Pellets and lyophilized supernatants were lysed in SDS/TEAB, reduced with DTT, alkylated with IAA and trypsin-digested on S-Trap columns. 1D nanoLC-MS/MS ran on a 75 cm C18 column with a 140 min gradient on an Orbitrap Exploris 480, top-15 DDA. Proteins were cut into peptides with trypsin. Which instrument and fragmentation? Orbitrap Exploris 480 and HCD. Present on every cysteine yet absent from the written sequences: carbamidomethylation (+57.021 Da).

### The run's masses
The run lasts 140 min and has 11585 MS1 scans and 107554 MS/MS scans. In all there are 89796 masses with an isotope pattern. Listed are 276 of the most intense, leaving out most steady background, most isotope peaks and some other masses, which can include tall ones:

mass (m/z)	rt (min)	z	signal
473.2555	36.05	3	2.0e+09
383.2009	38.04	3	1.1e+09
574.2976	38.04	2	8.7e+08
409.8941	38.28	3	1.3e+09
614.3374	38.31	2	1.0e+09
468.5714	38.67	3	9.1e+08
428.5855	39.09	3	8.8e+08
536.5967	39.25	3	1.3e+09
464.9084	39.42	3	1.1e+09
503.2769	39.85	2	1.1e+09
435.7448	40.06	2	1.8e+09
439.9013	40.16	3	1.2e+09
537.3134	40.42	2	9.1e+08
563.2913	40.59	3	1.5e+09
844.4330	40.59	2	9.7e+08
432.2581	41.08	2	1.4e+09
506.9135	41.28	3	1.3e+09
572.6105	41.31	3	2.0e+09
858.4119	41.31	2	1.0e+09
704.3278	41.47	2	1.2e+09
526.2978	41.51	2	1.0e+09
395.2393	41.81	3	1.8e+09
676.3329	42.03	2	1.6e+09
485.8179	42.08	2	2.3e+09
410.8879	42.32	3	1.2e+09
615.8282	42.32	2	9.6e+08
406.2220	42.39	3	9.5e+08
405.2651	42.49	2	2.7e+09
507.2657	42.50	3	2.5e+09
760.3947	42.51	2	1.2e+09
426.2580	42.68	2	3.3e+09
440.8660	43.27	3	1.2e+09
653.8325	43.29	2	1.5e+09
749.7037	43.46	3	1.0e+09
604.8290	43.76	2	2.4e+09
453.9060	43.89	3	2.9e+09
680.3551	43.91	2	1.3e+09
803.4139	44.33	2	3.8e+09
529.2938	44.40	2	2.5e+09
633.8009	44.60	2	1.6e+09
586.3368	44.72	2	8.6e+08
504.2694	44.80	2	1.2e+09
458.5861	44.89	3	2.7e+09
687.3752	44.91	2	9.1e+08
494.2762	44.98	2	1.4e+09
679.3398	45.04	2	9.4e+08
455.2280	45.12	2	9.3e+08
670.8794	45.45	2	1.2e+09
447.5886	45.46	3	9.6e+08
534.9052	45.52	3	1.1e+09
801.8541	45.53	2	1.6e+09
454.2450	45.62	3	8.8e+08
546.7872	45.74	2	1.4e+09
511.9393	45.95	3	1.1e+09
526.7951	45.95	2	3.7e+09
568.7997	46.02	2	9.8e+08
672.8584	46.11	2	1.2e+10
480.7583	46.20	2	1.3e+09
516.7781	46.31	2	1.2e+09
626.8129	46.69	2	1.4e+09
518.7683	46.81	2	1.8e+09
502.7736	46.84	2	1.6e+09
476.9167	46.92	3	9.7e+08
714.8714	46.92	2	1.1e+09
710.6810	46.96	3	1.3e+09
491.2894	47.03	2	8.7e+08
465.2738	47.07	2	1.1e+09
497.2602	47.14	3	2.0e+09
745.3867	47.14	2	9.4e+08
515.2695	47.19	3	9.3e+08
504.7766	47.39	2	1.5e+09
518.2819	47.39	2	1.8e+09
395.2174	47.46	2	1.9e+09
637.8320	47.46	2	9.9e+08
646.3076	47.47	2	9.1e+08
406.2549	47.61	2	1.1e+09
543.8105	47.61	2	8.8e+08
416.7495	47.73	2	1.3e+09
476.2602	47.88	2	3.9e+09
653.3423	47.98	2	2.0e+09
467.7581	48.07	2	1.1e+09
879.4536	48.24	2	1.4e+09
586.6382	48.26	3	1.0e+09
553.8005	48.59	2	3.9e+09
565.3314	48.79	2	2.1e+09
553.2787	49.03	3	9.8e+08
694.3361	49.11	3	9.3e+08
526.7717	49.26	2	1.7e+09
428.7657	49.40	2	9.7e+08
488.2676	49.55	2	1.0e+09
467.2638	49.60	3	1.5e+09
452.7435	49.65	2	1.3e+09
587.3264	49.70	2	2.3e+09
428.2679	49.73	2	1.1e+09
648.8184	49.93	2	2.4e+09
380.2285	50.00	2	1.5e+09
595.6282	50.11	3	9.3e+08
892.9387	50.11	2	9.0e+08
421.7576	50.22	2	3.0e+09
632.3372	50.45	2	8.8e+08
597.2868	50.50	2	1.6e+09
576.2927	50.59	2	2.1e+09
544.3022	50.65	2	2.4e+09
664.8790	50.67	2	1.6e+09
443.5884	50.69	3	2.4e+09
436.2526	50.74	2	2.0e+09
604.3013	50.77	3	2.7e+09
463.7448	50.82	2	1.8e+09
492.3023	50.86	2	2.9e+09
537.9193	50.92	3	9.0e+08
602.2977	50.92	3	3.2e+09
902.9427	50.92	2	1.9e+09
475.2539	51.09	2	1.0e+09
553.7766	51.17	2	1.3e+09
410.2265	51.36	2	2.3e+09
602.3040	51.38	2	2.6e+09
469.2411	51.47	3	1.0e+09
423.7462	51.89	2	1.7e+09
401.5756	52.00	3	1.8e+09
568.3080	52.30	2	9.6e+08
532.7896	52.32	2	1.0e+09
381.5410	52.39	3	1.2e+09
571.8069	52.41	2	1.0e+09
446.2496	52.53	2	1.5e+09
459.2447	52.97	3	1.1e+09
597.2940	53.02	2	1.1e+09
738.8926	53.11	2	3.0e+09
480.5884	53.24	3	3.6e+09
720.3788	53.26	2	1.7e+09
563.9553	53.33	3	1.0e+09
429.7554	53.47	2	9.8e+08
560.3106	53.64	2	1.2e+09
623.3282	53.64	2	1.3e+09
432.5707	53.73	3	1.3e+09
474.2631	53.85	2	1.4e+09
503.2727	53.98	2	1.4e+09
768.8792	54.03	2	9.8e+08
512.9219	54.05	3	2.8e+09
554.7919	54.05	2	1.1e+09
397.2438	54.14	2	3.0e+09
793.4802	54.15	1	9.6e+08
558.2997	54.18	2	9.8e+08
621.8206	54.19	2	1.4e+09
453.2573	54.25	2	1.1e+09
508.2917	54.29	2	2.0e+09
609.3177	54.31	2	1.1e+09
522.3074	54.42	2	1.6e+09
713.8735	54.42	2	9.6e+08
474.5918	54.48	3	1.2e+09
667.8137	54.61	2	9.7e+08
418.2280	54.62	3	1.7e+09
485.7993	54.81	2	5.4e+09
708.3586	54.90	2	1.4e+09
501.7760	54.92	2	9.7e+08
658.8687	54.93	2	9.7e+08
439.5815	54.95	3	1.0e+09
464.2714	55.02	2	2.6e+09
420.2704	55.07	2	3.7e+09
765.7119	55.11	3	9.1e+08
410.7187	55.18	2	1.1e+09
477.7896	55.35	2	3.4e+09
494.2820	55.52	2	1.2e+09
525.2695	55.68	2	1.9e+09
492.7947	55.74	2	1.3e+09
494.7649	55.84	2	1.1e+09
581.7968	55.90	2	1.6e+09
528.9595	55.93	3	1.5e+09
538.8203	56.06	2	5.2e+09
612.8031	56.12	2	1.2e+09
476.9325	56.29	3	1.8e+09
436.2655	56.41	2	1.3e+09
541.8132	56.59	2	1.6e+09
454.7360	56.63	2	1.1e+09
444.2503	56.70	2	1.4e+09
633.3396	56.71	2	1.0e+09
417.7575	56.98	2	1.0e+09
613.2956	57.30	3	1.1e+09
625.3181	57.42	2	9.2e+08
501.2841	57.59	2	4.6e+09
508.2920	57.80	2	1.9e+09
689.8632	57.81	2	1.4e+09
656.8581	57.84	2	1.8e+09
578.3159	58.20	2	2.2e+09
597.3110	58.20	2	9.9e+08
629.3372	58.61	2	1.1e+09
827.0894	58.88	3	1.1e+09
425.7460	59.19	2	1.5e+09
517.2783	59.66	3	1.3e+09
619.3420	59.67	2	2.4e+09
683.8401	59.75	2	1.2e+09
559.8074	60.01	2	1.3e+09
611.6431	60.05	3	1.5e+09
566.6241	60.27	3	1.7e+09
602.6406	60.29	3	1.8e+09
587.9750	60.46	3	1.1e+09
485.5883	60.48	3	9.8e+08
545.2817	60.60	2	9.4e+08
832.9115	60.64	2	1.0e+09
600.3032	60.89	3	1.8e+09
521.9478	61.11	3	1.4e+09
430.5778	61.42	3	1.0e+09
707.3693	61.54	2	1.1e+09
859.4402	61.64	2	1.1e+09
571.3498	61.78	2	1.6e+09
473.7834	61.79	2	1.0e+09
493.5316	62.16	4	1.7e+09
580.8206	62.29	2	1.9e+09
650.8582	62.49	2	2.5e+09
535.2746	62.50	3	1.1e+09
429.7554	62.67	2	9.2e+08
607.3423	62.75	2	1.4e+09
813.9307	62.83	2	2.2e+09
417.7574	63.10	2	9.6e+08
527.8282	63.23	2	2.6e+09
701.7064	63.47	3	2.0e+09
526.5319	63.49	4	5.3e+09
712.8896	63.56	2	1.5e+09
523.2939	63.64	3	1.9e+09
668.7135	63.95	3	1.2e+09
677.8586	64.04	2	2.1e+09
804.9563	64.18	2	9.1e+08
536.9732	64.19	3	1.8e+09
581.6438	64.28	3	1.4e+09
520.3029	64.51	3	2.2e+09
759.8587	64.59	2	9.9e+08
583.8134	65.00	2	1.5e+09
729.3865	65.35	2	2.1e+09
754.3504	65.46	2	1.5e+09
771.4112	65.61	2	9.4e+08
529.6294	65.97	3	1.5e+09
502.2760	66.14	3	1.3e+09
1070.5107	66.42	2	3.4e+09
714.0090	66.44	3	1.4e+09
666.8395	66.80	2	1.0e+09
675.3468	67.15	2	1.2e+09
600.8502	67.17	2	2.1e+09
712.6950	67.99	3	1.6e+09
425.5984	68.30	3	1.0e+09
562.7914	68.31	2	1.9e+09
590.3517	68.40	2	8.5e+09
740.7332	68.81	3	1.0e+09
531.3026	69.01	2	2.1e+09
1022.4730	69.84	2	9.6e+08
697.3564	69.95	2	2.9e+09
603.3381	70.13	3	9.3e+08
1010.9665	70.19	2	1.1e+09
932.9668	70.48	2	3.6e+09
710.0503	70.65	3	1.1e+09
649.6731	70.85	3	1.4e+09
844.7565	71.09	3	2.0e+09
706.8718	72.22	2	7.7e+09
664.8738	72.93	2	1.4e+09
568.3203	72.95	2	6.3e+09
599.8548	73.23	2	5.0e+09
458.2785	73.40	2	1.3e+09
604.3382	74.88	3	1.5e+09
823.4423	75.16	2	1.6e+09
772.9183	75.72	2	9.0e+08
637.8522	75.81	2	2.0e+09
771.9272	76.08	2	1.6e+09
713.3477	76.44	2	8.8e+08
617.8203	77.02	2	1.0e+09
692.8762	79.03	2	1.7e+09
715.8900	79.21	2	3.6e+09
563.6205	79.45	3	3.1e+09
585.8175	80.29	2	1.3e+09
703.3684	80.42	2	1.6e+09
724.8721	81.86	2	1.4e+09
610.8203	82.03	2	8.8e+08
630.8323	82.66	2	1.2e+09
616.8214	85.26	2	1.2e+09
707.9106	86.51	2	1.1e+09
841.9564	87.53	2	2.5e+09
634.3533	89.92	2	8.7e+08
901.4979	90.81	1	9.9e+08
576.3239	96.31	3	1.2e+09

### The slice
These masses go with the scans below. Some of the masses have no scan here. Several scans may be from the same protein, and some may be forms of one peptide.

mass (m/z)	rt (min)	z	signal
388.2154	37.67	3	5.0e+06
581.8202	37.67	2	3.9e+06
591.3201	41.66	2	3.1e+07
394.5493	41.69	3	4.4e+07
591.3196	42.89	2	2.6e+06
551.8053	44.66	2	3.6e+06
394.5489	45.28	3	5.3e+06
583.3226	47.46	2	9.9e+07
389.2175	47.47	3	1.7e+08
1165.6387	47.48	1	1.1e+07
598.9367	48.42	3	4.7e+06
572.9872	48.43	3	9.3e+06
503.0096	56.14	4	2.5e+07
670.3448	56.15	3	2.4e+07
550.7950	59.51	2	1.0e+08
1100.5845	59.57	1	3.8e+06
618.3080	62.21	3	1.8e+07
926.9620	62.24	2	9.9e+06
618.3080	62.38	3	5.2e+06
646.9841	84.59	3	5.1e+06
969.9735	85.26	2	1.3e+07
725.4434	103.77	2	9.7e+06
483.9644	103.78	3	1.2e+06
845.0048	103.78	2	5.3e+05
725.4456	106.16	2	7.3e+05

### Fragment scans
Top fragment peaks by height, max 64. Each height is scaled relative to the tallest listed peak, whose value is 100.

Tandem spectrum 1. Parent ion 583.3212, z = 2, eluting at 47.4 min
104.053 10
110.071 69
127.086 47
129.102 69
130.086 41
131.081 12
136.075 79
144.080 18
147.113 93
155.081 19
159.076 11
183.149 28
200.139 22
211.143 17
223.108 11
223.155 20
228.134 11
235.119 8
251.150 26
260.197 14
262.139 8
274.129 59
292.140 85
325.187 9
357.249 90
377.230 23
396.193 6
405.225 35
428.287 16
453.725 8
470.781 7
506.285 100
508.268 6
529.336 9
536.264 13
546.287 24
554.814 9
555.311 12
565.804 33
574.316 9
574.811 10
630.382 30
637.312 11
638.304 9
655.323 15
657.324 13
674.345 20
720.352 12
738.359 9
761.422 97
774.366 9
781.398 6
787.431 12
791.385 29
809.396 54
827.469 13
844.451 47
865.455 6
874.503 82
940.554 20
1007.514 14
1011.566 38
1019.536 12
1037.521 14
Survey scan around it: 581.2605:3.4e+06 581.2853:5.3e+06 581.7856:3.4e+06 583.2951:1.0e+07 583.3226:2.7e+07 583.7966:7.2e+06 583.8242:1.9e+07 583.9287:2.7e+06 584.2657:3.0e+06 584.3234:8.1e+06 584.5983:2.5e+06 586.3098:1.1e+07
Proposed peptide: GPHLMTTAPIK
How sure: confident
Protein: Threonine--tRNA ligase (thrS, A0AAQ0LP66, Bacteroides intestinalis)
Assignments:
imm. M	104.053
imm. H	110.071
a(2)	127.086
y(1)-H2O	129.102
y(1)-NH3	130.086
y(1)	147.113
b(2)	155.081
internal-PI-CO	183.149
internal-PI	211.143
internal-HL-CO	223.155
internal-PH	235.119
internal-HL	251.150
y(2)	260.197
b(3)-H2O	274.129
b(3)	292.140
y(3)	357.249
a(4)	377.230
b(8)-H2O²⁺	396.193
b(4)	405.225
y(4)	428.287
b(9)²⁺	453.725
y(9)²⁺	506.285
a(5)	508.268
y(5)	529.336
b(5)	536.264
y(10)²⁺	554.814
y(10)²⁺ 13C	555.311
precursor-H2O²⁺	574.316
precursor-NH3²⁺	574.811
y(6)	630.382
b(6)	637.312
b(7)-H2O	720.352
b(7)	738.359
y(7)	761.422
a(8)	781.398
b(8)-H2O	791.385
b(8)	809.396
y(8)	874.503
y(9)	1011.566
b(10)	1019.536
Further peaks fit a co-eluting peptide: ASYGLQGNIDK [z=2] - b(2) 159.076, y(2) 262.139, y(5) 546.287, y(6) 674.345, y(7) 787.431, y(8) 844.451, y(9) 1007.514

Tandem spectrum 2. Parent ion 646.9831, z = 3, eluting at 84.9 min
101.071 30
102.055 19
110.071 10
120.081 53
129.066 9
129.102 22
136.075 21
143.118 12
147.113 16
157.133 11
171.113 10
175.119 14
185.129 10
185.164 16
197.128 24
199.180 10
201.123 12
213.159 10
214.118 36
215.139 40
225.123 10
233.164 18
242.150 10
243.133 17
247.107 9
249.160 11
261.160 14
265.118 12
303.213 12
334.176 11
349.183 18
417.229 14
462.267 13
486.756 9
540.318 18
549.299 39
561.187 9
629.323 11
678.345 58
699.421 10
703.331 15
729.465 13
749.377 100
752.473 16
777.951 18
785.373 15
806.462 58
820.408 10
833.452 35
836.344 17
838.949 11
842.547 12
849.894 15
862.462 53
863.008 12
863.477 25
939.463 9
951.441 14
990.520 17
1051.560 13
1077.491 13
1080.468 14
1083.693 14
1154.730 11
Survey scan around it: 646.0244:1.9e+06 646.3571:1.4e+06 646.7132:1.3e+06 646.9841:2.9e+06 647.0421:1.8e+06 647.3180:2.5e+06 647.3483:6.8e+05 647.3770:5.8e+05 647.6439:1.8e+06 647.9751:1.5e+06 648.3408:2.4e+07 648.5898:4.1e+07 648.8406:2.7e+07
Proposed peptide: EYNDGVTGLQIAESISSR
How sure: confident
Protein: Threonine--tRNA ligase (thrS, A0AAQ0LP66, Bacteroides intestinalis)
Assignments:
imm. Q	101.071
a(1)	102.055
imm. Y	136.075
y(1)	175.119
a(2)	265.118
y(3)	349.183
y(4)	462.267
y(9)-H2O²⁺	486.756
y(5)	549.299
y(6)	678.345
y(7)	749.377
b(8)	836.344
y(8)	862.462
y(9)	990.520
b(10)	1077.491
Further peaks fit a co-eluting peptide: GGVIGGGSGAAAGAIIGGLIGKGK [z=3] - y(1) 147.113, b(3) 214.118, y(8) 729.465, y(9) 842.547, y(12) 1083.693, y(13) 1154.730

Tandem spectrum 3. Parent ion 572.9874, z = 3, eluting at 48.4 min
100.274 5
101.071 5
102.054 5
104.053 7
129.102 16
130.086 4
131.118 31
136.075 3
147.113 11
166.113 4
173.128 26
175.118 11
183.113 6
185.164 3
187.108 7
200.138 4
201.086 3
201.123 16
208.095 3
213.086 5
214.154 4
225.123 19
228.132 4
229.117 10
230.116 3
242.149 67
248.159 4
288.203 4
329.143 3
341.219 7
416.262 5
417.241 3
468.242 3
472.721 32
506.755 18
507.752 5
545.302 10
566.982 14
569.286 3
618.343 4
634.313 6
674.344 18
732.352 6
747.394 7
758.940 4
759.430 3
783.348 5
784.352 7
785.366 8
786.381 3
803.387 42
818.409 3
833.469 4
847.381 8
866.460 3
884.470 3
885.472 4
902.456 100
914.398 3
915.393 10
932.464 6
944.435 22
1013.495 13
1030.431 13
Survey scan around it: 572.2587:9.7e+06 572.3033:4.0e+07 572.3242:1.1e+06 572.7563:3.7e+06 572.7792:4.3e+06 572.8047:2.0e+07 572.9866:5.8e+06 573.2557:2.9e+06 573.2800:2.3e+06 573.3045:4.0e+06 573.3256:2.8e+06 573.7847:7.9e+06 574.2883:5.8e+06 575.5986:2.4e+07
Proposed peptide: EAVVRESISKADALTK
How sure: probable
Protein: Threonine--tRNA ligase (thrS, A0AAQ0LP66, Bacteroides intestinalis)
Assignments:
a(1)	102.054
y(1)-H2O	129.102
y(1)-NH3	130.086
y(1)	147.113
b(2)	201.086
y(2)	248.159
y(8)²⁺	417.241
precursor-H2O³⁺	566.982
y(6)	618.343
y(14)²⁺	758.940
y(8)	833.469
b(8)-H2O	866.460
b(8)	884.470
b(8) 13C	885.472
Further peaks fit a co-eluting peptide: TVPDYTGYTK [z=2] - b(2) 201.123, y(4) 468.242, y(6) 732.352, y(7) 847.381, y(8) 944.435

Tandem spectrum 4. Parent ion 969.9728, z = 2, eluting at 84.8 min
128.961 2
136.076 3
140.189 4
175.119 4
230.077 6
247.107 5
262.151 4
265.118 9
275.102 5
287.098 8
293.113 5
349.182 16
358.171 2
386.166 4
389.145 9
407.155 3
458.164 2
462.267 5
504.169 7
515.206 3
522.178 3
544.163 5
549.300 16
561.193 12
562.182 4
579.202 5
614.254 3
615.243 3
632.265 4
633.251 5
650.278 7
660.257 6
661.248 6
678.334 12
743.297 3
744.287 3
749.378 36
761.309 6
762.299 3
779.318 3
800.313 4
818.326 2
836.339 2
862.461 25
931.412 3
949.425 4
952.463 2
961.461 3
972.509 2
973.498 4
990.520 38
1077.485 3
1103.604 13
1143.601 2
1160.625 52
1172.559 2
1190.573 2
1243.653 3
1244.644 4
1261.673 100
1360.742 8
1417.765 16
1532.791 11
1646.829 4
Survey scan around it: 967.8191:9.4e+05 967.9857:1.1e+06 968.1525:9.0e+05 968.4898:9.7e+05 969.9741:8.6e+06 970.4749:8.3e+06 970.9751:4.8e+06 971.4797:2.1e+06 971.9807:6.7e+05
The same neutral mass as scan 2, in a different charge state and at about the same time. Recurring here: scan 2's y(1), y(3), y(4), y(5), y(6), y(7), y(8) and y(9).
Proposed peptide: EYNDGVTGLQIAESISSR
How sure: confident
Protein: Threonine--tRNA ligase (thrS, A0AAQ0LP66, Bacteroides intestinalis)
Assignments:
imm. Y	136.076
y(1)	175.119
internal-ND	230.077
y(2)	262.151
a(2)	265.118
b(2)-H2O	275.102
internal-NDG	287.098
b(2)	293.113
y(3)	349.182
internal-NDGV	386.166
b(3)-H2O	389.145
b(3)	407.155
y(4)	462.267
b(4)-H2O	504.169
b(4)	522.178
y(5)	549.300
b(5)-H2O	561.193
b(5)-NH3	562.182
b(5)	579.202
b(6)-H2O	660.257
b(6)-NH3	661.248
y(6)	678.334
y(7)	749.378
b(7)-H2O	761.309
b(7)-NH3	762.299
b(7)	779.318
b(8)-H2O	818.326
b(8)	836.339
y(8)	862.461
b(9)-H2O	931.412
b(9)	949.425
precursor-NH3²⁺	961.461
y(9)-H2O	972.509
y(9)-NH3	973.498
y(9)	990.520
b(10)	1077.485
y(10)	1103.604
y(11)-NH3	1143.601
y(11)	1160.625
b(11)-H2O	1172.559
b(11)	1190.573
y(12)-H2O	1243.653
y(12)-NH3	1244.644
y(12)	1261.673
y(13)	1360.742
y(14)	1417.765
y(15)	1532.791
y(16)	1646.829

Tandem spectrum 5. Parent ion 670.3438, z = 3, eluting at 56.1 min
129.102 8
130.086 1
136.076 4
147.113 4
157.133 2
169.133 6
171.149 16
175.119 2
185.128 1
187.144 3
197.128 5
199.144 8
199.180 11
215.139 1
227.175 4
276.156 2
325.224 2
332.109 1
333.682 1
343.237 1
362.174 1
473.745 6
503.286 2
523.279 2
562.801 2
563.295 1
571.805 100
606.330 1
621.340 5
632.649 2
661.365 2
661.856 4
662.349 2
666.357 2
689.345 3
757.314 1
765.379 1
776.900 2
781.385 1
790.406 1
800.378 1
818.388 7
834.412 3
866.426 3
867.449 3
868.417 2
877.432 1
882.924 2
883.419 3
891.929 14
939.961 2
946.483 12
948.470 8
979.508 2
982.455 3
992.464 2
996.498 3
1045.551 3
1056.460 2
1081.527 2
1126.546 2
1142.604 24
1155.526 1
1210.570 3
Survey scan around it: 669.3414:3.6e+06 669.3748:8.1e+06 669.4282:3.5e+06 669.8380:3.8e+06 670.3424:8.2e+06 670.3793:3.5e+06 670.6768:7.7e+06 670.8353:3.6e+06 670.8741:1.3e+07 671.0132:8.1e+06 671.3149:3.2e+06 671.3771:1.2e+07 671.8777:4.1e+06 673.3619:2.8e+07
Proposed peptide: ILDDTLKEVNSDYEAKR
How sure: confident
Protein: GH3 auxin-responsive promoter (EAJ06_10345, A0A4Q5HG84, Bacteroides intestinalis)
Assignments:
imm. Y	136.076
y(1)	175.119
a(2)	199.180
b(2)	227.175
internal-TLK-H2O	325.224
internal-DDT	332.109
y(5)²⁺	333.682
internal-TLK	343.237
b(10)-NH3²⁺	562.801
y(16)³⁺	632.649
y(5)	666.357
y(13)²⁺	776.900
y(6)	781.385
b(14)²⁺	818.388
y(14)²⁺	834.412
y(7)	868.417
y(15)-H2O²⁺	882.924
y(15)-NH3²⁺	883.419
y(15)²⁺	891.929
y(16)-NH3²⁺	939.961
y(16)²⁺	948.470
y(8)	982.455
y(9)	1081.527
y(10)	1210.570
Further peaks fit a co-eluting peptide: ALYDSGTTADGLR [z=2] - b(2) 185.128, y(8) 790.406, y(9) 877.432, y(10) 992.464, y(11) 1155.526

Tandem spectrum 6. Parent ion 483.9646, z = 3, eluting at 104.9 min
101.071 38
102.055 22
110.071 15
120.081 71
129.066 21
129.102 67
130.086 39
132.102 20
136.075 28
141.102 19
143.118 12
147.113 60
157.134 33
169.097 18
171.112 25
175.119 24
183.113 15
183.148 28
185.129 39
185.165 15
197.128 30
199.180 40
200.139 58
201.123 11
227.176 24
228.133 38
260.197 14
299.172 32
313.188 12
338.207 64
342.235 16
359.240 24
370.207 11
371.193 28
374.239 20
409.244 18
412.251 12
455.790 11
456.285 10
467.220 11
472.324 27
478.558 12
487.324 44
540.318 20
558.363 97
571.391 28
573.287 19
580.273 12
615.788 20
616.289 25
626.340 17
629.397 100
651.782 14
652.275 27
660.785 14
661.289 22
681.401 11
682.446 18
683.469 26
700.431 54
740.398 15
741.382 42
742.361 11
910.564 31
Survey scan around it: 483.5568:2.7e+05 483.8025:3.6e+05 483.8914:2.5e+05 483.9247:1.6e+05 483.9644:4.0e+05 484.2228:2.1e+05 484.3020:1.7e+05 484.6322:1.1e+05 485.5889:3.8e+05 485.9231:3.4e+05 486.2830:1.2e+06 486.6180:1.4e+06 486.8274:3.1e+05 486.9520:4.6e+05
Proposed peptide: NIALQPLEVIIAR
How sure: confident
Protein: GH3 auxin-responsive promoter (EAJ06_10345, A0A4Q5HG84, Bacteroides intestinalis)
Assignments:
imm. Q	101.071
imm. E	102.055
y(1)	175.119
a(2)	200.139
b(2)	228.133
b(3)	299.172
y(3)	359.240
b(4)	412.251
y(8)²⁺	455.790
y(4)	472.324
b(5)	540.318
y(5)	571.391
y(6)	700.431
y(8)	910.564

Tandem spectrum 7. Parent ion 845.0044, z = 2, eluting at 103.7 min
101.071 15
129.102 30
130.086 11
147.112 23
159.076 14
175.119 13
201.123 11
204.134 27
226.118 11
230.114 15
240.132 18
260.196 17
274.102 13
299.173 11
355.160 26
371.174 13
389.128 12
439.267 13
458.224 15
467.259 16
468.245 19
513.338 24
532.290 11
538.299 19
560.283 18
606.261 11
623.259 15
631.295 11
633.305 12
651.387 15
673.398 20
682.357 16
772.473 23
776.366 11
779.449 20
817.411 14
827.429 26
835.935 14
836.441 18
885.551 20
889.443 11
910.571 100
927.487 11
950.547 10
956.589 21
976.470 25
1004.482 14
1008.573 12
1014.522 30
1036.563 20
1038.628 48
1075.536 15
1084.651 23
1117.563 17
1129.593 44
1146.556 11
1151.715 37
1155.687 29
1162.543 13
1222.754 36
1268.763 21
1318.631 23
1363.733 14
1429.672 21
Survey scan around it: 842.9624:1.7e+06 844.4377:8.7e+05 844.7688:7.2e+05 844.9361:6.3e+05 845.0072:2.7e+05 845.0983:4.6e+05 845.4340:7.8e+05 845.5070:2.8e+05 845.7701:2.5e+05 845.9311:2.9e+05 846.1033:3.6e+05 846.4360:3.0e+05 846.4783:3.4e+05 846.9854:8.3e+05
Compared with scan 6, the neutral mass is about 239.12 Da heavier. Recurring here: that scan's y(1) and y(8). Moved by the same mass: that scan's b(2) to 467.259 (b(4) here), b(3) to 538.299 (b(5) here), b(4) to 651.387 (b(6) here), b(5) to 779.449 (b(7) here).
Proposed peptide: [Gln->pyro-Glu]-QKNIALQPLEVIIAR
How sure: probable
Protein: GH3 auxin-responsive promoter (EAJ06_10345, A0A4Q5HG84, Bacteroides intestinalis)
Assignments:
imm. Q	101.071
y(1)	175.119
b(2)	240.132
internal-NIA	299.173
a(4)	439.267
b(4)	467.259
internal-QPLE	468.245
b(5)	538.299
b(6)	651.387
b(7)	779.449
y(8)	910.571
y(9)	1038.628
y(10)	1151.715
y(11)	1222.754
Further peaks fit a co-eluting peptide: IGTVGDAVSYIEEHAK [z=2] - y(1) 147.112, y(7) 889.443, y(8) 976.470, y(9) 1075.536, y(12) 1318.631

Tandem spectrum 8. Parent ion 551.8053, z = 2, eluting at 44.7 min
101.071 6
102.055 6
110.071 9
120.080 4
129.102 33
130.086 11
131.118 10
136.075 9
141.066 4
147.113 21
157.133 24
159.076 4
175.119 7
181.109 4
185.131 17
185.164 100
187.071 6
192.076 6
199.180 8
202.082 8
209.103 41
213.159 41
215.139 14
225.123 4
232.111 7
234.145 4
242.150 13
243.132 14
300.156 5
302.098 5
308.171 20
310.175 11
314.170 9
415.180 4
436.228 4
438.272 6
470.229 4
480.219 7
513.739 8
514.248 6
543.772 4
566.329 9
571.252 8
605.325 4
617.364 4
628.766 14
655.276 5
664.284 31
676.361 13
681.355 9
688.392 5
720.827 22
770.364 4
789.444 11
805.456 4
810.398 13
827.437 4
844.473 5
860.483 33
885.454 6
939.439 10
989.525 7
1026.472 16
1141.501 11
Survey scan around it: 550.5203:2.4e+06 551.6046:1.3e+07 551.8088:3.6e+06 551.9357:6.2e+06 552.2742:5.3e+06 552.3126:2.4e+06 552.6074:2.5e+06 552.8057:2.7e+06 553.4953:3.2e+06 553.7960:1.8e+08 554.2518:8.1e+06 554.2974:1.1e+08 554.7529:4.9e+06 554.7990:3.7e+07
Proposed peptide: IEAIANSAVSK
How sure: confident
Protein: GH3 auxin-responsive promoter (EAJ06_10345, A0A4Q5HG84, Bacteroides intestinalis)
Assignments:
imm. E	102.055
y(1)-H2O	129.102
y(1)-NH3	130.086
y(1)	147.113
a(2)	215.139
b(2)-H2O	225.123
y(2)	234.145
b(2)	243.132
b(3)	314.170
y(6)	605.325
y(7)	676.361
b(7)-H2O	681.355
y(8)	789.444
y(9)	860.483
y(10)	989.525
Further peaks fit a co-eluting peptide: IVIADDSEEDQKYK [z=3] - b(2) 213.159, y(2) 310.175, y(3) 438.272, y(4) 566.329, y(6) 810.398, y(7) 939.439, y(8) 1026.472, y(9) 1141.501

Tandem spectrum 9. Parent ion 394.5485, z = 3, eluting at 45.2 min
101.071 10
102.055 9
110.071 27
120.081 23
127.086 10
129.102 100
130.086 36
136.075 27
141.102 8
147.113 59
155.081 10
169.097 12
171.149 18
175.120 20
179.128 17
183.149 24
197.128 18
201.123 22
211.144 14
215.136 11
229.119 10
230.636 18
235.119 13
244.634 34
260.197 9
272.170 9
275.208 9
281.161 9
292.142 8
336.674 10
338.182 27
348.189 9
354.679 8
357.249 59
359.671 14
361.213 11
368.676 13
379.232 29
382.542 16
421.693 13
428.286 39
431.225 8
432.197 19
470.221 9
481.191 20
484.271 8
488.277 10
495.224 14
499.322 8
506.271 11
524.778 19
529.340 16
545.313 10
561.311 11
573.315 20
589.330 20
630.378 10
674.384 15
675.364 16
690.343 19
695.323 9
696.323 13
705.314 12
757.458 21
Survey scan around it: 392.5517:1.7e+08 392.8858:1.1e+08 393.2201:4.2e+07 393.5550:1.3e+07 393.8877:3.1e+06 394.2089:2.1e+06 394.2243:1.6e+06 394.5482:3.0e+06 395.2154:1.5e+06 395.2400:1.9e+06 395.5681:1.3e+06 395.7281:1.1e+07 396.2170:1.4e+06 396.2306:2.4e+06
Against scan 1, the neutral mass is about 16.00 Da heavier. Recurring here: scan 1's b(2), b(3), y(1), y(2), y(3), y(4), y(5) and y(6).
Proposed peptide: GPHLM[Oxidation]TTAPIK
How sure: confident
Protein: Threonine--tRNA ligase (thrS, A0AAQ0LP66, Bacteroides intestinalis)
Assignments:
imm. H	110.071
a(2)	127.086
y(1)-H2O	129.102
y(1)-NH3	130.086
y(1)	147.113
b(2)	155.081
y(3)²⁺	179.128
y(2)	260.197
b(3)	292.142
y(3)	357.249
b(7)-H2O²⁺	368.676
y(4)	428.286
y(5)	529.340
y(6)	630.378

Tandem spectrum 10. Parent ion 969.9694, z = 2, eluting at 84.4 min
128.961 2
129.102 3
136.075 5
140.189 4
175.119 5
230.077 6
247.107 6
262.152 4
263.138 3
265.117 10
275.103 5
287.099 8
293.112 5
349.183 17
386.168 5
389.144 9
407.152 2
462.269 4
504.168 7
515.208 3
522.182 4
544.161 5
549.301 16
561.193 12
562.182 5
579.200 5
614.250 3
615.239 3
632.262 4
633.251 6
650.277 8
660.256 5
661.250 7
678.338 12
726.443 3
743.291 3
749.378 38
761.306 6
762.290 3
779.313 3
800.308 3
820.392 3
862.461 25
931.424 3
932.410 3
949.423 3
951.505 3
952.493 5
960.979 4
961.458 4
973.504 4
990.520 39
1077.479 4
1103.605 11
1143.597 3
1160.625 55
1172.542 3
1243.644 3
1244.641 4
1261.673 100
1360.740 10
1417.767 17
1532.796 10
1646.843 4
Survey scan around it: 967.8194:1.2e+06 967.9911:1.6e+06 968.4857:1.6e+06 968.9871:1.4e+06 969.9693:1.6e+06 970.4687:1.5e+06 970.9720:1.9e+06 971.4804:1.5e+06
The same neutral mass as scan 2, at another charge and at about the same time. Shared peaks include scan 2's y(1), y(3), y(4), y(5), y(6), y(7), y(8) and y(9).
Proposed peptide: EYNDGVTGLQIAESISSR
How sure: confident
Protein: Threonine--tRNA ligase (thrS, A0AAQ0LP66, Bacteroides intestinalis)
Assignments:
imm. Y	136.075
y(1)	175.119
internal-ND	230.077
y(2)	262.152
a(2)	265.117
b(2)-H2O	275.103
internal-NDG	287.099
b(2)	293.112
y(3)	349.183
internal-NDGV	386.168
b(3)-H2O	389.144
b(3)	407.152
y(4)	462.269
b(4)-H2O	504.168
b(4)	522.182
y(5)	549.301
b(5)-H2O	561.193
b(5)-NH3	562.182
b(5)	579.200
b(6)-H2O	660.256
b(6)-NH3	661.250
y(6)	678.338
y(7)	749.378
b(7)-H2O	761.306
b(7)-NH3	762.290
b(7)	779.313
y(8)	862.461
b(9)-H2O	931.424
b(9)-NH3	932.410
b(9)	949.423
precursor-H2O²⁺	960.979
precursor-NH3²⁺	961.458
y(9)-NH3	973.504
y(9)	990.520
b(10)	1077.479
y(10)	1103.605
y(11)-NH3	1143.597
y(11)	1160.625
b(11)-H2O	1172.542
y(12)-NH3	1244.641
y(12)	1261.673
y(13)	1360.740
y(14)	1417.767
y(15)	1532.796
y(16)	1646.843

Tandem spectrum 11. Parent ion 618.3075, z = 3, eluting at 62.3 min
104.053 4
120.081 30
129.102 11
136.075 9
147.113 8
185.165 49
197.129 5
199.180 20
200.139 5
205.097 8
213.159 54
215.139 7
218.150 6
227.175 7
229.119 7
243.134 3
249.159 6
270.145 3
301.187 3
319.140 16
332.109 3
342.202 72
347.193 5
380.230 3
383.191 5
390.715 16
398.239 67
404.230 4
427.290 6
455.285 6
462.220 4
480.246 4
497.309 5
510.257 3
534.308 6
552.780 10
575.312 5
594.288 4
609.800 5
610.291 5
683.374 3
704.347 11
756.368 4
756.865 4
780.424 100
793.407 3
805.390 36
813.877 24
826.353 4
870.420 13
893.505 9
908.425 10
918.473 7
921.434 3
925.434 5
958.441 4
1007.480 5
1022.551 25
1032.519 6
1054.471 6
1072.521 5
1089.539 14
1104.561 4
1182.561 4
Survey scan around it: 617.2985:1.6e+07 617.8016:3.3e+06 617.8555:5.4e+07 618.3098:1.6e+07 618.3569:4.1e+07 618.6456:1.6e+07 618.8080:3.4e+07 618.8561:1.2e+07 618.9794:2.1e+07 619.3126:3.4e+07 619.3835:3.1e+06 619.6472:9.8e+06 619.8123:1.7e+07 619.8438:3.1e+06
Relative to scan 5, the neutral mass is about 156.11 Da lighter. The peaks in common include that scan's b(2). Moved by the same mass, divided by the ion's charge: that scan's y(5) to 510.257 (y(4) here), y(8) to 826.353 (y(7) here), y(9) to 925.434 (y(8) here), y(10) to 1054.471 (y(9) here), y(14)²⁺ to 756.368 (y(13)²⁺ here).
Proposed peptide: ILDDTLKEVNSDYEAK
How sure: confident
Protein: GH3 auxin-responsive promoter (EAJ06_10345, A0A4Q5HG84, Bacteroides intestinalis)
Assignments:
y(1)-H2O	129.102
imm. Y	136.075
y(1)	147.113
a(2)	199.180
y(2)-H2O	200.139
y(2)	218.150
b(2)	227.175
internal-DDT	332.109
b(3)	342.202
y(3)	347.193
y(4)	510.257
y(13)²⁺	756.368
y(13)²⁺ 13C	756.865
y(14)²⁺	813.877
y(7)	826.353
y(15)²⁺	870.420
y(8)	925.434
y(9)	1054.471
y(10)	1182.561
Further peaks fit a co-eluting peptide: FGNLTELDAEK [z=2] - b(2) 205.097, b(3) 319.140, y(4) 462.220, y(6) 704.347, y(7) 805.390, y(8) 918.473, y(9) 1032.519, y(10) 1089.539

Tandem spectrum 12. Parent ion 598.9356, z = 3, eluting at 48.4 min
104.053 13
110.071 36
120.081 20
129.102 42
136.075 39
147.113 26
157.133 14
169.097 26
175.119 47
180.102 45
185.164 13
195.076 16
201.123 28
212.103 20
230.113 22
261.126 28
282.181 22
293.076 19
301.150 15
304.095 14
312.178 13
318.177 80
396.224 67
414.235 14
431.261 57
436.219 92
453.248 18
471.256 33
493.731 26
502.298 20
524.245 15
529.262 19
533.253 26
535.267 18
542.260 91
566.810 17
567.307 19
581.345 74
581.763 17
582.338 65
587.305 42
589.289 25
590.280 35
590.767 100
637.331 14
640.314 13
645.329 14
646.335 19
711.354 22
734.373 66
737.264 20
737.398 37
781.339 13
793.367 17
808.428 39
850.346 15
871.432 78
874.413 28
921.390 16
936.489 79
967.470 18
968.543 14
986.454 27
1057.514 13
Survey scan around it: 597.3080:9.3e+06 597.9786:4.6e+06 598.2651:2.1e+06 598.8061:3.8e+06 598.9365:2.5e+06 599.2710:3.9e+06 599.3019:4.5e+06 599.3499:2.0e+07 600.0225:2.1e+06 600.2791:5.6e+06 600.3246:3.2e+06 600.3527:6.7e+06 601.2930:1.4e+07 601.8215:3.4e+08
Proposed peptide: not identified

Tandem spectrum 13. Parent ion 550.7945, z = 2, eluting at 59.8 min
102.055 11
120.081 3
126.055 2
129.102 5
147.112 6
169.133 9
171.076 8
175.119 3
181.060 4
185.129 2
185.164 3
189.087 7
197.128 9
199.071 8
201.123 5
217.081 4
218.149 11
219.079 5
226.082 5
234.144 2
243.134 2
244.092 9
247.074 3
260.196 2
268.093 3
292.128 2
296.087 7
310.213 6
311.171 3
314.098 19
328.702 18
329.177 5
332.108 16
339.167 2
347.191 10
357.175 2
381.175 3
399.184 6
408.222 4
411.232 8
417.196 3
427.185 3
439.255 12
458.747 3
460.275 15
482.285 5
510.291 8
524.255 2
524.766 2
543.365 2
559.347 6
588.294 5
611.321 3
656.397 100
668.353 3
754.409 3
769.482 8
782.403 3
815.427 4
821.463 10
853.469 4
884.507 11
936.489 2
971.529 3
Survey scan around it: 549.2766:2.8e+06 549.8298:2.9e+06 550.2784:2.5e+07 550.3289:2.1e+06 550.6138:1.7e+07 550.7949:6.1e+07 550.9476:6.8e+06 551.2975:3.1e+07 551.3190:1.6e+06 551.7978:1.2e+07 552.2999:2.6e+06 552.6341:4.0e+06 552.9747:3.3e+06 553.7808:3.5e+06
Proposed peptide: ESDLPVIEAK
How sure: confident
Protein: Threonine--tRNA ligase (thrS, A0AAQ0LP66, Bacteroides intestinalis)
Assignments:
a(1)	102.055
y(1)-H2O	129.102
y(1)	147.112
internal-PV-CO	169.133
a(2)	189.087
internal-PV	197.128
b(2)-H2O	199.071
y(2)-NH3	201.123
b(2)	217.081
y(2)	218.149
internal-IE	243.134
internal-LPV	310.213
b(3)-H2O	314.098
y(6)²⁺	328.702
y(3)-H2O	329.177
b(3)	332.108
y(3)	347.191
b(4)-H2O	427.185
internal-PVIE	439.255
y(4)	460.275
internal-PVIEA	510.291
y(5)	559.347
y(6)	656.397
y(7)	769.482
y(8)	884.507
y(9)	971.529
Further peaks fit a co-eluting peptide: ENIVEQDPLEHGIR [z=3] - y(1) 175.119, b(2) 244.092, b(3) 357.175, y(4) 482.285, y(5) 611.321, y(7) 821.463, y(8) 936.489

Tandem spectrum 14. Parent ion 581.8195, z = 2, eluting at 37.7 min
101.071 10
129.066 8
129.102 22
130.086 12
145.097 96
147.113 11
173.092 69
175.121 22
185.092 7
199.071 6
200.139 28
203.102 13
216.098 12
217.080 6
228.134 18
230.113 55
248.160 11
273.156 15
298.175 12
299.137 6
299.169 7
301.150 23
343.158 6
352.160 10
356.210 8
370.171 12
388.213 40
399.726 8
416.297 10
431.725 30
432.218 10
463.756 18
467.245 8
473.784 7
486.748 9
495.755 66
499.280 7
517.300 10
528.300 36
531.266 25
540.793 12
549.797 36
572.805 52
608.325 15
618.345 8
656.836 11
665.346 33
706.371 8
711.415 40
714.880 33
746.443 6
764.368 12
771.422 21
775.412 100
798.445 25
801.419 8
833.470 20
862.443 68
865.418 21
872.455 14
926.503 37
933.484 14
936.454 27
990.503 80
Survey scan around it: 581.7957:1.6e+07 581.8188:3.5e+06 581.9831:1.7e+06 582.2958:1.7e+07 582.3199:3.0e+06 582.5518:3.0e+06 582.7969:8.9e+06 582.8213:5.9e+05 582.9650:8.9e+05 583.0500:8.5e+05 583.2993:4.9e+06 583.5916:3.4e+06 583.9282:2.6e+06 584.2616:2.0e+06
Compared with scan 3, the neutral mass is about 554.32 Da lighter. The peaks in common include scan 3's y(1), y(2), y(6) and y(8).
Proposed peptide: ESISKADALTK
How sure: probable
Protein: Threonine--tRNA ligase (thrS, A0AAQ0LP66, Bacteroides intestinalis)
Assignments:
y(1)-H2O	129.102
y(1)-NH3	130.086
y(1)	147.113
b(2)-H2O	199.071
b(2)	217.080
y(2)	248.160
y(9)²⁺	473.784
y(10)²⁺	517.300
precursor-H2O²⁺	572.805
y(6)	618.345
y(7)	746.443
y(8)	833.470

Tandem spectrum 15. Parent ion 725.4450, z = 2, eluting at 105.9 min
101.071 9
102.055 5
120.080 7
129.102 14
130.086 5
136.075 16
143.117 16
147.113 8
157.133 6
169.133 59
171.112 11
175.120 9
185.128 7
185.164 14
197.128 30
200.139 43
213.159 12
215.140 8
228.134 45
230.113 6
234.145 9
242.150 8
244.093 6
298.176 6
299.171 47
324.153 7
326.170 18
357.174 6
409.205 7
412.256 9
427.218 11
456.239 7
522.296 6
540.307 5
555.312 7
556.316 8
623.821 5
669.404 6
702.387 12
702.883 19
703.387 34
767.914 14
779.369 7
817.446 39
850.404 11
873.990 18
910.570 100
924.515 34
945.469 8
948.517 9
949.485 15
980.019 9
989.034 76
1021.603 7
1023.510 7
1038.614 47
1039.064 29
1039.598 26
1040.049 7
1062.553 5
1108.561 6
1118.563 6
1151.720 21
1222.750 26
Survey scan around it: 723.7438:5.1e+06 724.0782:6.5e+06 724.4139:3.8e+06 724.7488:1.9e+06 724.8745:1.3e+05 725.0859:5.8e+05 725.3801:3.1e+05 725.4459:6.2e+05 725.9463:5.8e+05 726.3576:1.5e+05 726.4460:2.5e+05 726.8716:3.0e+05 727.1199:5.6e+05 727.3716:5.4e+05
The same neutral mass as scan 6, at another charge. Shared peaks include scan 6's b(2), b(3), b(4), b(5), y(1) and y(8).
Proposed peptide: NIALQPLEVIIAR
How sure: probable
Protein: GH3 auxin-responsive promoter (EAJ06_10345, A0A4Q5HG84, Bacteroides intestinalis)
Assignments:
imm. Q	101.071
imm. E	102.055
y(1)	175.120
a(2)	200.139
b(2)	228.134
b(3)	299.171
b(4)	412.256
b(5)-H2O	522.296
b(5)	540.307
y(8)	910.570
y(9)-NH3	1021.603
y(9)	1038.614
y(10)	1151.720
y(11)	1222.750

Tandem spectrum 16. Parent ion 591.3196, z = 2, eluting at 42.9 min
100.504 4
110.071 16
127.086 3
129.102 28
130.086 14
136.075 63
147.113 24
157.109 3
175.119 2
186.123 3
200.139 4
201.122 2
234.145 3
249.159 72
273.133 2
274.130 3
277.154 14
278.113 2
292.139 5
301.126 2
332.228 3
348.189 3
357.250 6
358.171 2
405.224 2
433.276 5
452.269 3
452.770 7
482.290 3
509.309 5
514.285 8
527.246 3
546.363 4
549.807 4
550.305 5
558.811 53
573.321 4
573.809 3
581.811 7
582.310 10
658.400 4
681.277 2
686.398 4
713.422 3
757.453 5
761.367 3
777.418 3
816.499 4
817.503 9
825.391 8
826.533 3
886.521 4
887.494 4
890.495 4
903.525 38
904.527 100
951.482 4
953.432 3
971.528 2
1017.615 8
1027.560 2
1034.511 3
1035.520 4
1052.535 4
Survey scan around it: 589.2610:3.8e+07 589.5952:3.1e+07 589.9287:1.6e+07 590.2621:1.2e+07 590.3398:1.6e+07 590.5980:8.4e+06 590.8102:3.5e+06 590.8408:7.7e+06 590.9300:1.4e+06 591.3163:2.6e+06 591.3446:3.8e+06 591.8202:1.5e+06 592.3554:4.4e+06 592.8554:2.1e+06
Same neutral mass as scan 9, at another charge, but 2 min earlier. Shared peaks include scan 9's b(3), y(1) and y(3).
Proposed peptide: GPHLM[Oxidation]TTAPIK
How sure: confident
Protein: Threonine--tRNA ligase (thrS, A0AAQ0LP66, Bacteroides intestinalis)
Assignments:
imm. H	110.071
a(2)	127.086
y(1)-H2O	129.102
y(1)-NH3	130.086
y(1)	147.113
b(3)-H2O	274.130
b(3)	292.139
y(3)	357.250
b(4)	405.224
y(9)²⁺	514.285
precursor-H2O²⁺	582.310
y(7)-CH4SO	713.422
y(7)	777.418
b(8)	825.391
y(8)	890.495
b(10)-CH4SO	971.528
y(9)	1027.560
b(10)	1035.520

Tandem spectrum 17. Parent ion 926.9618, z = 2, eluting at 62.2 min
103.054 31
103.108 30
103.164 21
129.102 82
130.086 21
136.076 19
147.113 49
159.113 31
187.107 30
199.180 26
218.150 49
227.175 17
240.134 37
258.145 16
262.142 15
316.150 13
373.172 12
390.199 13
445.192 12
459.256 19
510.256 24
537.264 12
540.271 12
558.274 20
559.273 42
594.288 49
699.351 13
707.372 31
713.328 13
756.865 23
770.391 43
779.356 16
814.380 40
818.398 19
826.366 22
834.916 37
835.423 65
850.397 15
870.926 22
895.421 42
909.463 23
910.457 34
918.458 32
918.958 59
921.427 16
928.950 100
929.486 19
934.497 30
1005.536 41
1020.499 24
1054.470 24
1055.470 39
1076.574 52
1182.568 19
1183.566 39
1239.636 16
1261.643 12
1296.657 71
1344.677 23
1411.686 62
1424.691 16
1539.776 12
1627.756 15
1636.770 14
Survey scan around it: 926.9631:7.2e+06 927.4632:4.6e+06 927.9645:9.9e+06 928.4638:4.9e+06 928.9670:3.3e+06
The same neutral mass as scan 11, in a different charge state and at about the same time. The peaks in common include scan 11's b(2), y(1), y(2), y(4), y(7), y(9) and y(10).
Proposed peptide: ILDDTLKEVNSDYEAK
How sure: confident
Protein: GH3 auxin-responsive promoter (EAJ06_10345, A0A4Q5HG84, Bacteroides intestinalis)
Assignments:
y(1)-H2O	129.102
y(1)-NH3	130.086
imm. Y	136.076
y(1)	147.113
a(2)	199.180
y(2)	218.150
b(2)	227.175
y(4)	510.256
b(5)-H2O	540.271
b(5)	558.274
b(14)²⁺	818.398
y(7)	826.366
precursor-NH3²⁺	918.458
precursor-NH3²⁺ 13C	918.958
y(9)	1054.470
y(10)	1182.568

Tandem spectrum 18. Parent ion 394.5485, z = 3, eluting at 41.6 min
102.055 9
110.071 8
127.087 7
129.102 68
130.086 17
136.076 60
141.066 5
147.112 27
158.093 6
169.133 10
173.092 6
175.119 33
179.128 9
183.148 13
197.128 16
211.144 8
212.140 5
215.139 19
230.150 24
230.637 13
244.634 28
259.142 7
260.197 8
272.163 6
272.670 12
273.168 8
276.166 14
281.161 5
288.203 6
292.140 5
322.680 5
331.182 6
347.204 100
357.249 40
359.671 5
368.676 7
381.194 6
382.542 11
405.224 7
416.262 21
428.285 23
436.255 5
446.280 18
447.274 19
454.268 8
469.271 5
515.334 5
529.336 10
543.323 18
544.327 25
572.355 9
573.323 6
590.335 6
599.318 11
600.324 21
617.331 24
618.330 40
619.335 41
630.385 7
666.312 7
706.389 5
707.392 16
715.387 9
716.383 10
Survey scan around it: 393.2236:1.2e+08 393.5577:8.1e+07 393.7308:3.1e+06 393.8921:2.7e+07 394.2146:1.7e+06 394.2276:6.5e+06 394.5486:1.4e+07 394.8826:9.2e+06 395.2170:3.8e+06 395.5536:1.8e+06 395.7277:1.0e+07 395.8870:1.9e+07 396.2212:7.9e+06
Same precursor as scan 9, but 4 min earlier. Shared peaks include that scan's b(3), y(1), y(2), y(3), y(3)²⁺, y(4), y(5) and y(6).
Proposed peptide: GPHLM[Oxidation]TTAPIK
How sure: confident
Protein: Threonine--tRNA ligase (thrS, A0AAQ0LP66, Bacteroides intestinalis)
Assignments:
imm. H	110.071
a(2)	127.087
y(1)-H2O	129.102
y(1)-NH3	130.086
y(1)	147.112
y(3)²⁺	179.128
y(2)	260.197
b(3)	292.140
y(3)	357.249
b(7)-H2O²⁺	368.676
b(4)	405.224
y(4)	428.285
y(5)	529.336
y(6)	630.385

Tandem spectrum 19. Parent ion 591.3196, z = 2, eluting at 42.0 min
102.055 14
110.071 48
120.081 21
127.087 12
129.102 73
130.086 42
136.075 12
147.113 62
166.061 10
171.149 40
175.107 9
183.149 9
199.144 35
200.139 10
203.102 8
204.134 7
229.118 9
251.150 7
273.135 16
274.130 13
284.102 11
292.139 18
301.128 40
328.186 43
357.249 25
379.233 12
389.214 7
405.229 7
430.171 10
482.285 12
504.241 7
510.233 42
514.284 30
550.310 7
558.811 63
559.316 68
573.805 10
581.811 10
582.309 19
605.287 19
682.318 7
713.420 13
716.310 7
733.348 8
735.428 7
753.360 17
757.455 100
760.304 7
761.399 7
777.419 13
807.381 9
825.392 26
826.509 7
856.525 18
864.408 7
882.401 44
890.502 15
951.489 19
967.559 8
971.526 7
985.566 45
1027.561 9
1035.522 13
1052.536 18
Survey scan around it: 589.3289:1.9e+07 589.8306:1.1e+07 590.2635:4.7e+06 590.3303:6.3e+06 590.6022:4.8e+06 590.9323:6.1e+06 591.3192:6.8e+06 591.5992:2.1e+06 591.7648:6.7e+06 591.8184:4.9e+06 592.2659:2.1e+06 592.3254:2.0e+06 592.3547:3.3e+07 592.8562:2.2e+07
The same precursor as scan 16. Recurring here: that scan's b(8), b(10), y(1), y(3), y(7), y(8), y(9) and y(9)²⁺.
Proposed peptide: GPHLM[Oxidation]TTAPIK
How sure: confident
Protein: Threonine--tRNA ligase (thrS, A0AAQ0LP66, Bacteroides intestinalis)
Assignments:
imm. H	110.071
a(2)	127.087
y(1)-H2O	129.102
y(1)-NH3	130.086
y(1)	147.113
b(3)-H2O	274.130
b(3)	292.139
y(3)	357.249
y(7)²⁺	389.214
b(4)	405.229
y(9)-CH4SO²⁺	482.285
y(9)²⁺	514.284
precursor-H2O²⁺	582.309
y(7)-CH4SO	713.420
b(8)-CH4SO	761.399
y(7)	777.419
b(8)-H2O	807.381
b(8)	825.392
y(8)	890.502
b(10)-CH4SO	971.526
y(9)	1027.561
b(10)	1035.522
Further peaks fit a co-eluting peptide: YHEAMGAFEK [z=2] - b(2) 301.128, b(3) 430.171, y(7) 753.360, b(7) 760.304, y(8) 882.401

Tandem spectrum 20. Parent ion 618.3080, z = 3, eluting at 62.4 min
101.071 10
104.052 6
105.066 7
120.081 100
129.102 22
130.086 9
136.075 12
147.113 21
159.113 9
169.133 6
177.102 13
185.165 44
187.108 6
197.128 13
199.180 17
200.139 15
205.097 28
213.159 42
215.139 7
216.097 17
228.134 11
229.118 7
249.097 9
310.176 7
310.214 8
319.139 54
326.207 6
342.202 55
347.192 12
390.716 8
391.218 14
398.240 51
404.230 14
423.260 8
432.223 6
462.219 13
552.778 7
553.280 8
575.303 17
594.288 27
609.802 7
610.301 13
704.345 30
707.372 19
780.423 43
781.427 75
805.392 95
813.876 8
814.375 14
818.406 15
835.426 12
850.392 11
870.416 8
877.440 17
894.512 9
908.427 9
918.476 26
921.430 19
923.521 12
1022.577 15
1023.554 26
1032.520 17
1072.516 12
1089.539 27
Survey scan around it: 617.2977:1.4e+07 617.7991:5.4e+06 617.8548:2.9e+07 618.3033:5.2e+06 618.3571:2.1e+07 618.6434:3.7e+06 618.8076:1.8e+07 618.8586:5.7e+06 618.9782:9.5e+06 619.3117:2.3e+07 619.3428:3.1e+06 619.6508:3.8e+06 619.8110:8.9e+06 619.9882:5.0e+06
The same precursor as scan 11 and at about the same time. Shared peaks include scan 11's b(3), y(1), y(3), y(14)²⁺ and y(15)²⁺.
Proposed peptide: ILDDTLKEVNSDYEAK
How sure: probable
Protein: GH3 auxin-responsive promoter (EAJ06_10345, A0A4Q5HG84, Bacteroides intestinalis)
Assignments:
y(1)-H2O	129.102
y(1)-NH3	130.086
imm. Y	136.075
y(1)	147.113
a(2)	199.180
y(2)-H2O	200.139
b(3)	342.202
y(3)	347.192
y(14)²⁺	813.876
y(14)²⁺ 13C	814.375
y(15)²⁺	870.416
Further peaks fit a co-eluting peptide: FGNLTELDAEK [z=2] - b(2) 205.097, b(3) 319.139, b(4) 432.223, y(4) 462.219, y(5) 575.303, y(6) 704.345, y(7) 805.392, y(8) 918.476, y(9) 1032.520, y(10) 1089.539

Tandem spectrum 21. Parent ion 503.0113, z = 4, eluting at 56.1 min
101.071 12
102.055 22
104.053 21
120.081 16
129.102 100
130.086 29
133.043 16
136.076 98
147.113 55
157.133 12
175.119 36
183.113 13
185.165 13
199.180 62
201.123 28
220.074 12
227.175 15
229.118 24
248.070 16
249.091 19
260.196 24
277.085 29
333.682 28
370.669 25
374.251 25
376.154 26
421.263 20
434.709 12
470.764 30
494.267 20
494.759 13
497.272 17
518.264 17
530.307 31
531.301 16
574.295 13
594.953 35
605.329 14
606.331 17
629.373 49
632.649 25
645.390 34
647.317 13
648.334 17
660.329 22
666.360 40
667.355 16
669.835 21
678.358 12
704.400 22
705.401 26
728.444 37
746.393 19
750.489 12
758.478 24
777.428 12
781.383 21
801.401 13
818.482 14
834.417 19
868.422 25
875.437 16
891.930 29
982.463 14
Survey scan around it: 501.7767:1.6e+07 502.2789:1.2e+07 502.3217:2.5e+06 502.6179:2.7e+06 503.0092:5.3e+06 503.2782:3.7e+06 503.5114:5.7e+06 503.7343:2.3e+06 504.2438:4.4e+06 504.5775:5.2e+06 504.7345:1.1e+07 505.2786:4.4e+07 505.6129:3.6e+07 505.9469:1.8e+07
The same neutral mass as scan 5, at another charge and at about the same time. Shared peaks include scan 5's y(5), y(5)²⁺, y(6), y(7), y(8), y(14)²⁺, y(15)²⁺ and y(16)³⁺.
Proposed peptide: ILDDTLKEVNSDYEAKR
How sure: confident
Protein: GH3 auxin-responsive promoter (EAJ06_10345, A0A4Q5HG84, Bacteroides intestinalis)
Assignments:
imm. E	102.055
imm. Y	136.076
y(1)	175.119
a(2)	199.180
b(2)	227.175
y(5)²⁺	333.682
y(3)	374.251
y(7)²⁺	434.709
y(13)³⁺	518.264
y(15)³⁺	594.953
y(16)³⁺	632.649
y(5)	666.360
y(11)²⁺	669.835
y(6)	781.383
y(14)²⁺	834.417
y(7)	868.422
y(15)²⁺	891.930
y(8)	982.463

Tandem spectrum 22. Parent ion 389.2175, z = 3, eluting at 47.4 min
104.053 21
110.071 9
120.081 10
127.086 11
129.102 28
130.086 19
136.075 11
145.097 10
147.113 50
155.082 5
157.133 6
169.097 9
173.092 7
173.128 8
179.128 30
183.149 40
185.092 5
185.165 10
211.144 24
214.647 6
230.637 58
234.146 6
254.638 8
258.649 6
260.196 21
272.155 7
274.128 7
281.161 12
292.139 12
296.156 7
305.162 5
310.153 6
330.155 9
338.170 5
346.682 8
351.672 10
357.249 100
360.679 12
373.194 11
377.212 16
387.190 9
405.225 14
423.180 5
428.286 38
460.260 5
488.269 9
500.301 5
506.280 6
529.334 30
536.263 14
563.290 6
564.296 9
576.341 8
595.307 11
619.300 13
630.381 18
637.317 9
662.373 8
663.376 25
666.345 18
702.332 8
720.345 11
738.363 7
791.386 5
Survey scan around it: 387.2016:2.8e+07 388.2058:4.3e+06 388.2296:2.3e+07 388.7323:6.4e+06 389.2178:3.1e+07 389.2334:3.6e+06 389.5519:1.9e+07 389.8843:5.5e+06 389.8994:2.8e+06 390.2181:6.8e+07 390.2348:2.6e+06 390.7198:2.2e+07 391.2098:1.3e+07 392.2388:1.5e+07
The same neutral mass as scan 1, at another charge and at about the same time. Shared peaks include scan 1's b(7), y(1), y(2), y(3), y(4), y(5), y(6) and y(9)²⁺.
Proposed peptide: GPHLMTTAPIK
How sure: confident
Protein: Threonine--tRNA ligase (thrS, A0AAQ0LP66, Bacteroides intestinalis)
Assignments:
imm. M	104.053
imm. H	110.071
a(2)	127.086
y(1)-H2O	129.102
y(1)-NH3	130.086
internal-TA-CO	145.097
y(1)	147.113
b(2)	155.082
internal-AP	169.097
internal-TA	173.092
y(3)²⁺	179.128
internal-PI-CO	183.149
internal-PI	211.144
y(4)²⁺	214.647
y(2)	260.196
b(3)-H2O	274.128
b(3)	292.139
b(6)-H2O²⁺	310.153
y(3)	357.249
b(7)-H2O²⁺	360.679
b(4)	405.225
y(4)	428.286
y(9)²⁺	506.280
y(5)	529.334
b(5)	536.263
b(6)-H2O	619.300
y(6)	630.381
b(6)	637.317
b(7)-H2O	720.345
b(7)	738.363
b(8)-H2O	791.386

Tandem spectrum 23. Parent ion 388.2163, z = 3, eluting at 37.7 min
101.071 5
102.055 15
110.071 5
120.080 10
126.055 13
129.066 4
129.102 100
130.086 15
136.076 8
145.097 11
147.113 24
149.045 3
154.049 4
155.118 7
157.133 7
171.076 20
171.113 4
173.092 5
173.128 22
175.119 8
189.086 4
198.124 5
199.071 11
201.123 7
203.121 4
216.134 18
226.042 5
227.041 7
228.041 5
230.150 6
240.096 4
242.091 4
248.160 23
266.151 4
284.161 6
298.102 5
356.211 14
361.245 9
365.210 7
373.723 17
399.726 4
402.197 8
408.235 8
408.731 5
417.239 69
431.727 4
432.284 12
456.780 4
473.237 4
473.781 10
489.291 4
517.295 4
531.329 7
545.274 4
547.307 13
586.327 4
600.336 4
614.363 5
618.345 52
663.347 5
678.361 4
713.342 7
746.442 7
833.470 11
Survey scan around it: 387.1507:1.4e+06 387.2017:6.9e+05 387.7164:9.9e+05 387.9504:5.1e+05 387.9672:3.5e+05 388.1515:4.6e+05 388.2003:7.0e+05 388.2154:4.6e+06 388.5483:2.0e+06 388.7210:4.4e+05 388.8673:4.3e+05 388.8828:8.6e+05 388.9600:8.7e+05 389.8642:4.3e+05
Same neutral mass as scan 14, in a different charge state and at about the same time. Shared peaks include scan 14's y(1), y(2), y(6), y(7), y(8), y(9)²⁺ and y(10)²⁺.
Proposed peptide: ESISKADALTK
How sure: confident
Protein: Threonine--tRNA ligase (thrS, A0AAQ0LP66, Bacteroides intestinalis)
Assignments:
a(1)	102.055
y(1)-H2O	129.102
y(1)-NH3	130.086
y(1)	147.113
internal-SI-CO	173.128
a(2)	189.086
internal-SK-H2O	198.124
b(2)-H2O	199.071
internal-SI	201.123
internal-SK	216.134
y(2)-H2O	230.150
y(2)	248.160
y(3)	361.245
y(7)-NH3²⁺	365.210
y(7)²⁺	373.723
internal-SKAD	402.197
y(8)-H2O²⁺	408.235
y(8)²⁺	417.239
y(4)	432.284
y(9)²⁺	473.781
y(10)²⁺	517.295
y(5)	547.307
y(6)-H2O	600.336
y(6)	618.345
b(7)-H2O	713.342
y(7)	746.442
y(8)	833.470

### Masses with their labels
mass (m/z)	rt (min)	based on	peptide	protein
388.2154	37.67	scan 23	ESISKADALTK	thrS
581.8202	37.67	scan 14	ESISKADALTK	thrS
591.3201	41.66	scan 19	GPHLM[Oxidation]TTAPIK	thrS
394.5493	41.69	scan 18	GPHLM[Oxidation]TTAPIK	thrS
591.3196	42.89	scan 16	GPHLM[Oxidation]TTAPIK	thrS
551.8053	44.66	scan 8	IEAIANSAVSK	GH3 auxin-responsive promoter (A0A4Q5HG84)
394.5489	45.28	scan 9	GPHLM[Oxidation]TTAPIK	thrS
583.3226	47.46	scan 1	GPHLMTTAPIK	thrS
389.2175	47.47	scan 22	GPHLMTTAPIK	thrS
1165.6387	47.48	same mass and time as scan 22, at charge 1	GPHLMTTAPIK	thrS
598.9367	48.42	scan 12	unlabelled	-
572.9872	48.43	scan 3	EAVVRESISKADALTK	thrS
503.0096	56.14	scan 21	ILDDTLKEVNSDYEAKR	GH3 auxin-responsive promoter (A0A4Q5HG84)
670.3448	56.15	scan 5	ILDDTLKEVNSDYEAKR	GH3 auxin-responsive promoter (A0A4Q5HG84)
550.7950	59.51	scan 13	ESDLPVIEAK	thrS
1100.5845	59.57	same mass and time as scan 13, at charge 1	ESDLPVIEAK	thrS
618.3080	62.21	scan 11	ILDDTLKEVNSDYEAK	GH3 auxin-responsive promoter (A0A4Q5HG84)
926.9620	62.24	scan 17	ILDDTLKEVNSDYEAK	GH3 auxin-responsive promoter (A0A4Q5HG84)
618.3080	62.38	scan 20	ILDDTLKEVNSDYEAK	GH3 auxin-responsive promoter (A0A4Q5HG84)
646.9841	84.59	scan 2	EYNDGVTGLQIAESISSR	thrS
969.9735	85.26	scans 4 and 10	EYNDGVTGLQIAESISSR	thrS
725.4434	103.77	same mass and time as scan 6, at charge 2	NIALQPLEVIIAR	GH3 auxin-responsive promoter (A0A4Q5HG84)
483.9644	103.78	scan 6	NIALQPLEVIIAR	GH3 auxin-responsive promoter (A0A4Q5HG84)
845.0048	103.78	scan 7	[Gln->pyro-Glu]-QKNIALQPLEVIIAR	GH3 auxin-responsive promoter (A0A4Q5HG84)
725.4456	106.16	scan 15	NIALQPLEVIIAR	GH3 auxin-responsive promoter (A0A4Q5HG84)

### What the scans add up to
- Scans 1, 2, 3, 4, 9, 10, 13, 14, 16, 18, 19, 22 and 23: 5 peptides of Threonine--tRNA ligase (thrS, A0AAQ0LP66, Bacteroides intestinalis). These scans cover residues 13-30, 115-124, 133-148 and 183-193 of its 646 residues.
- Scans 5, 6, 7, 8, 11, 15, 17, 20 and 21: 5 peptides of GH3 auxin-responsive promoter (EAJ06_10345, A0A4Q5HG84, Bacteroides intestinalis). These scans cover residues 199-209 and 434-465 of its 503 residues.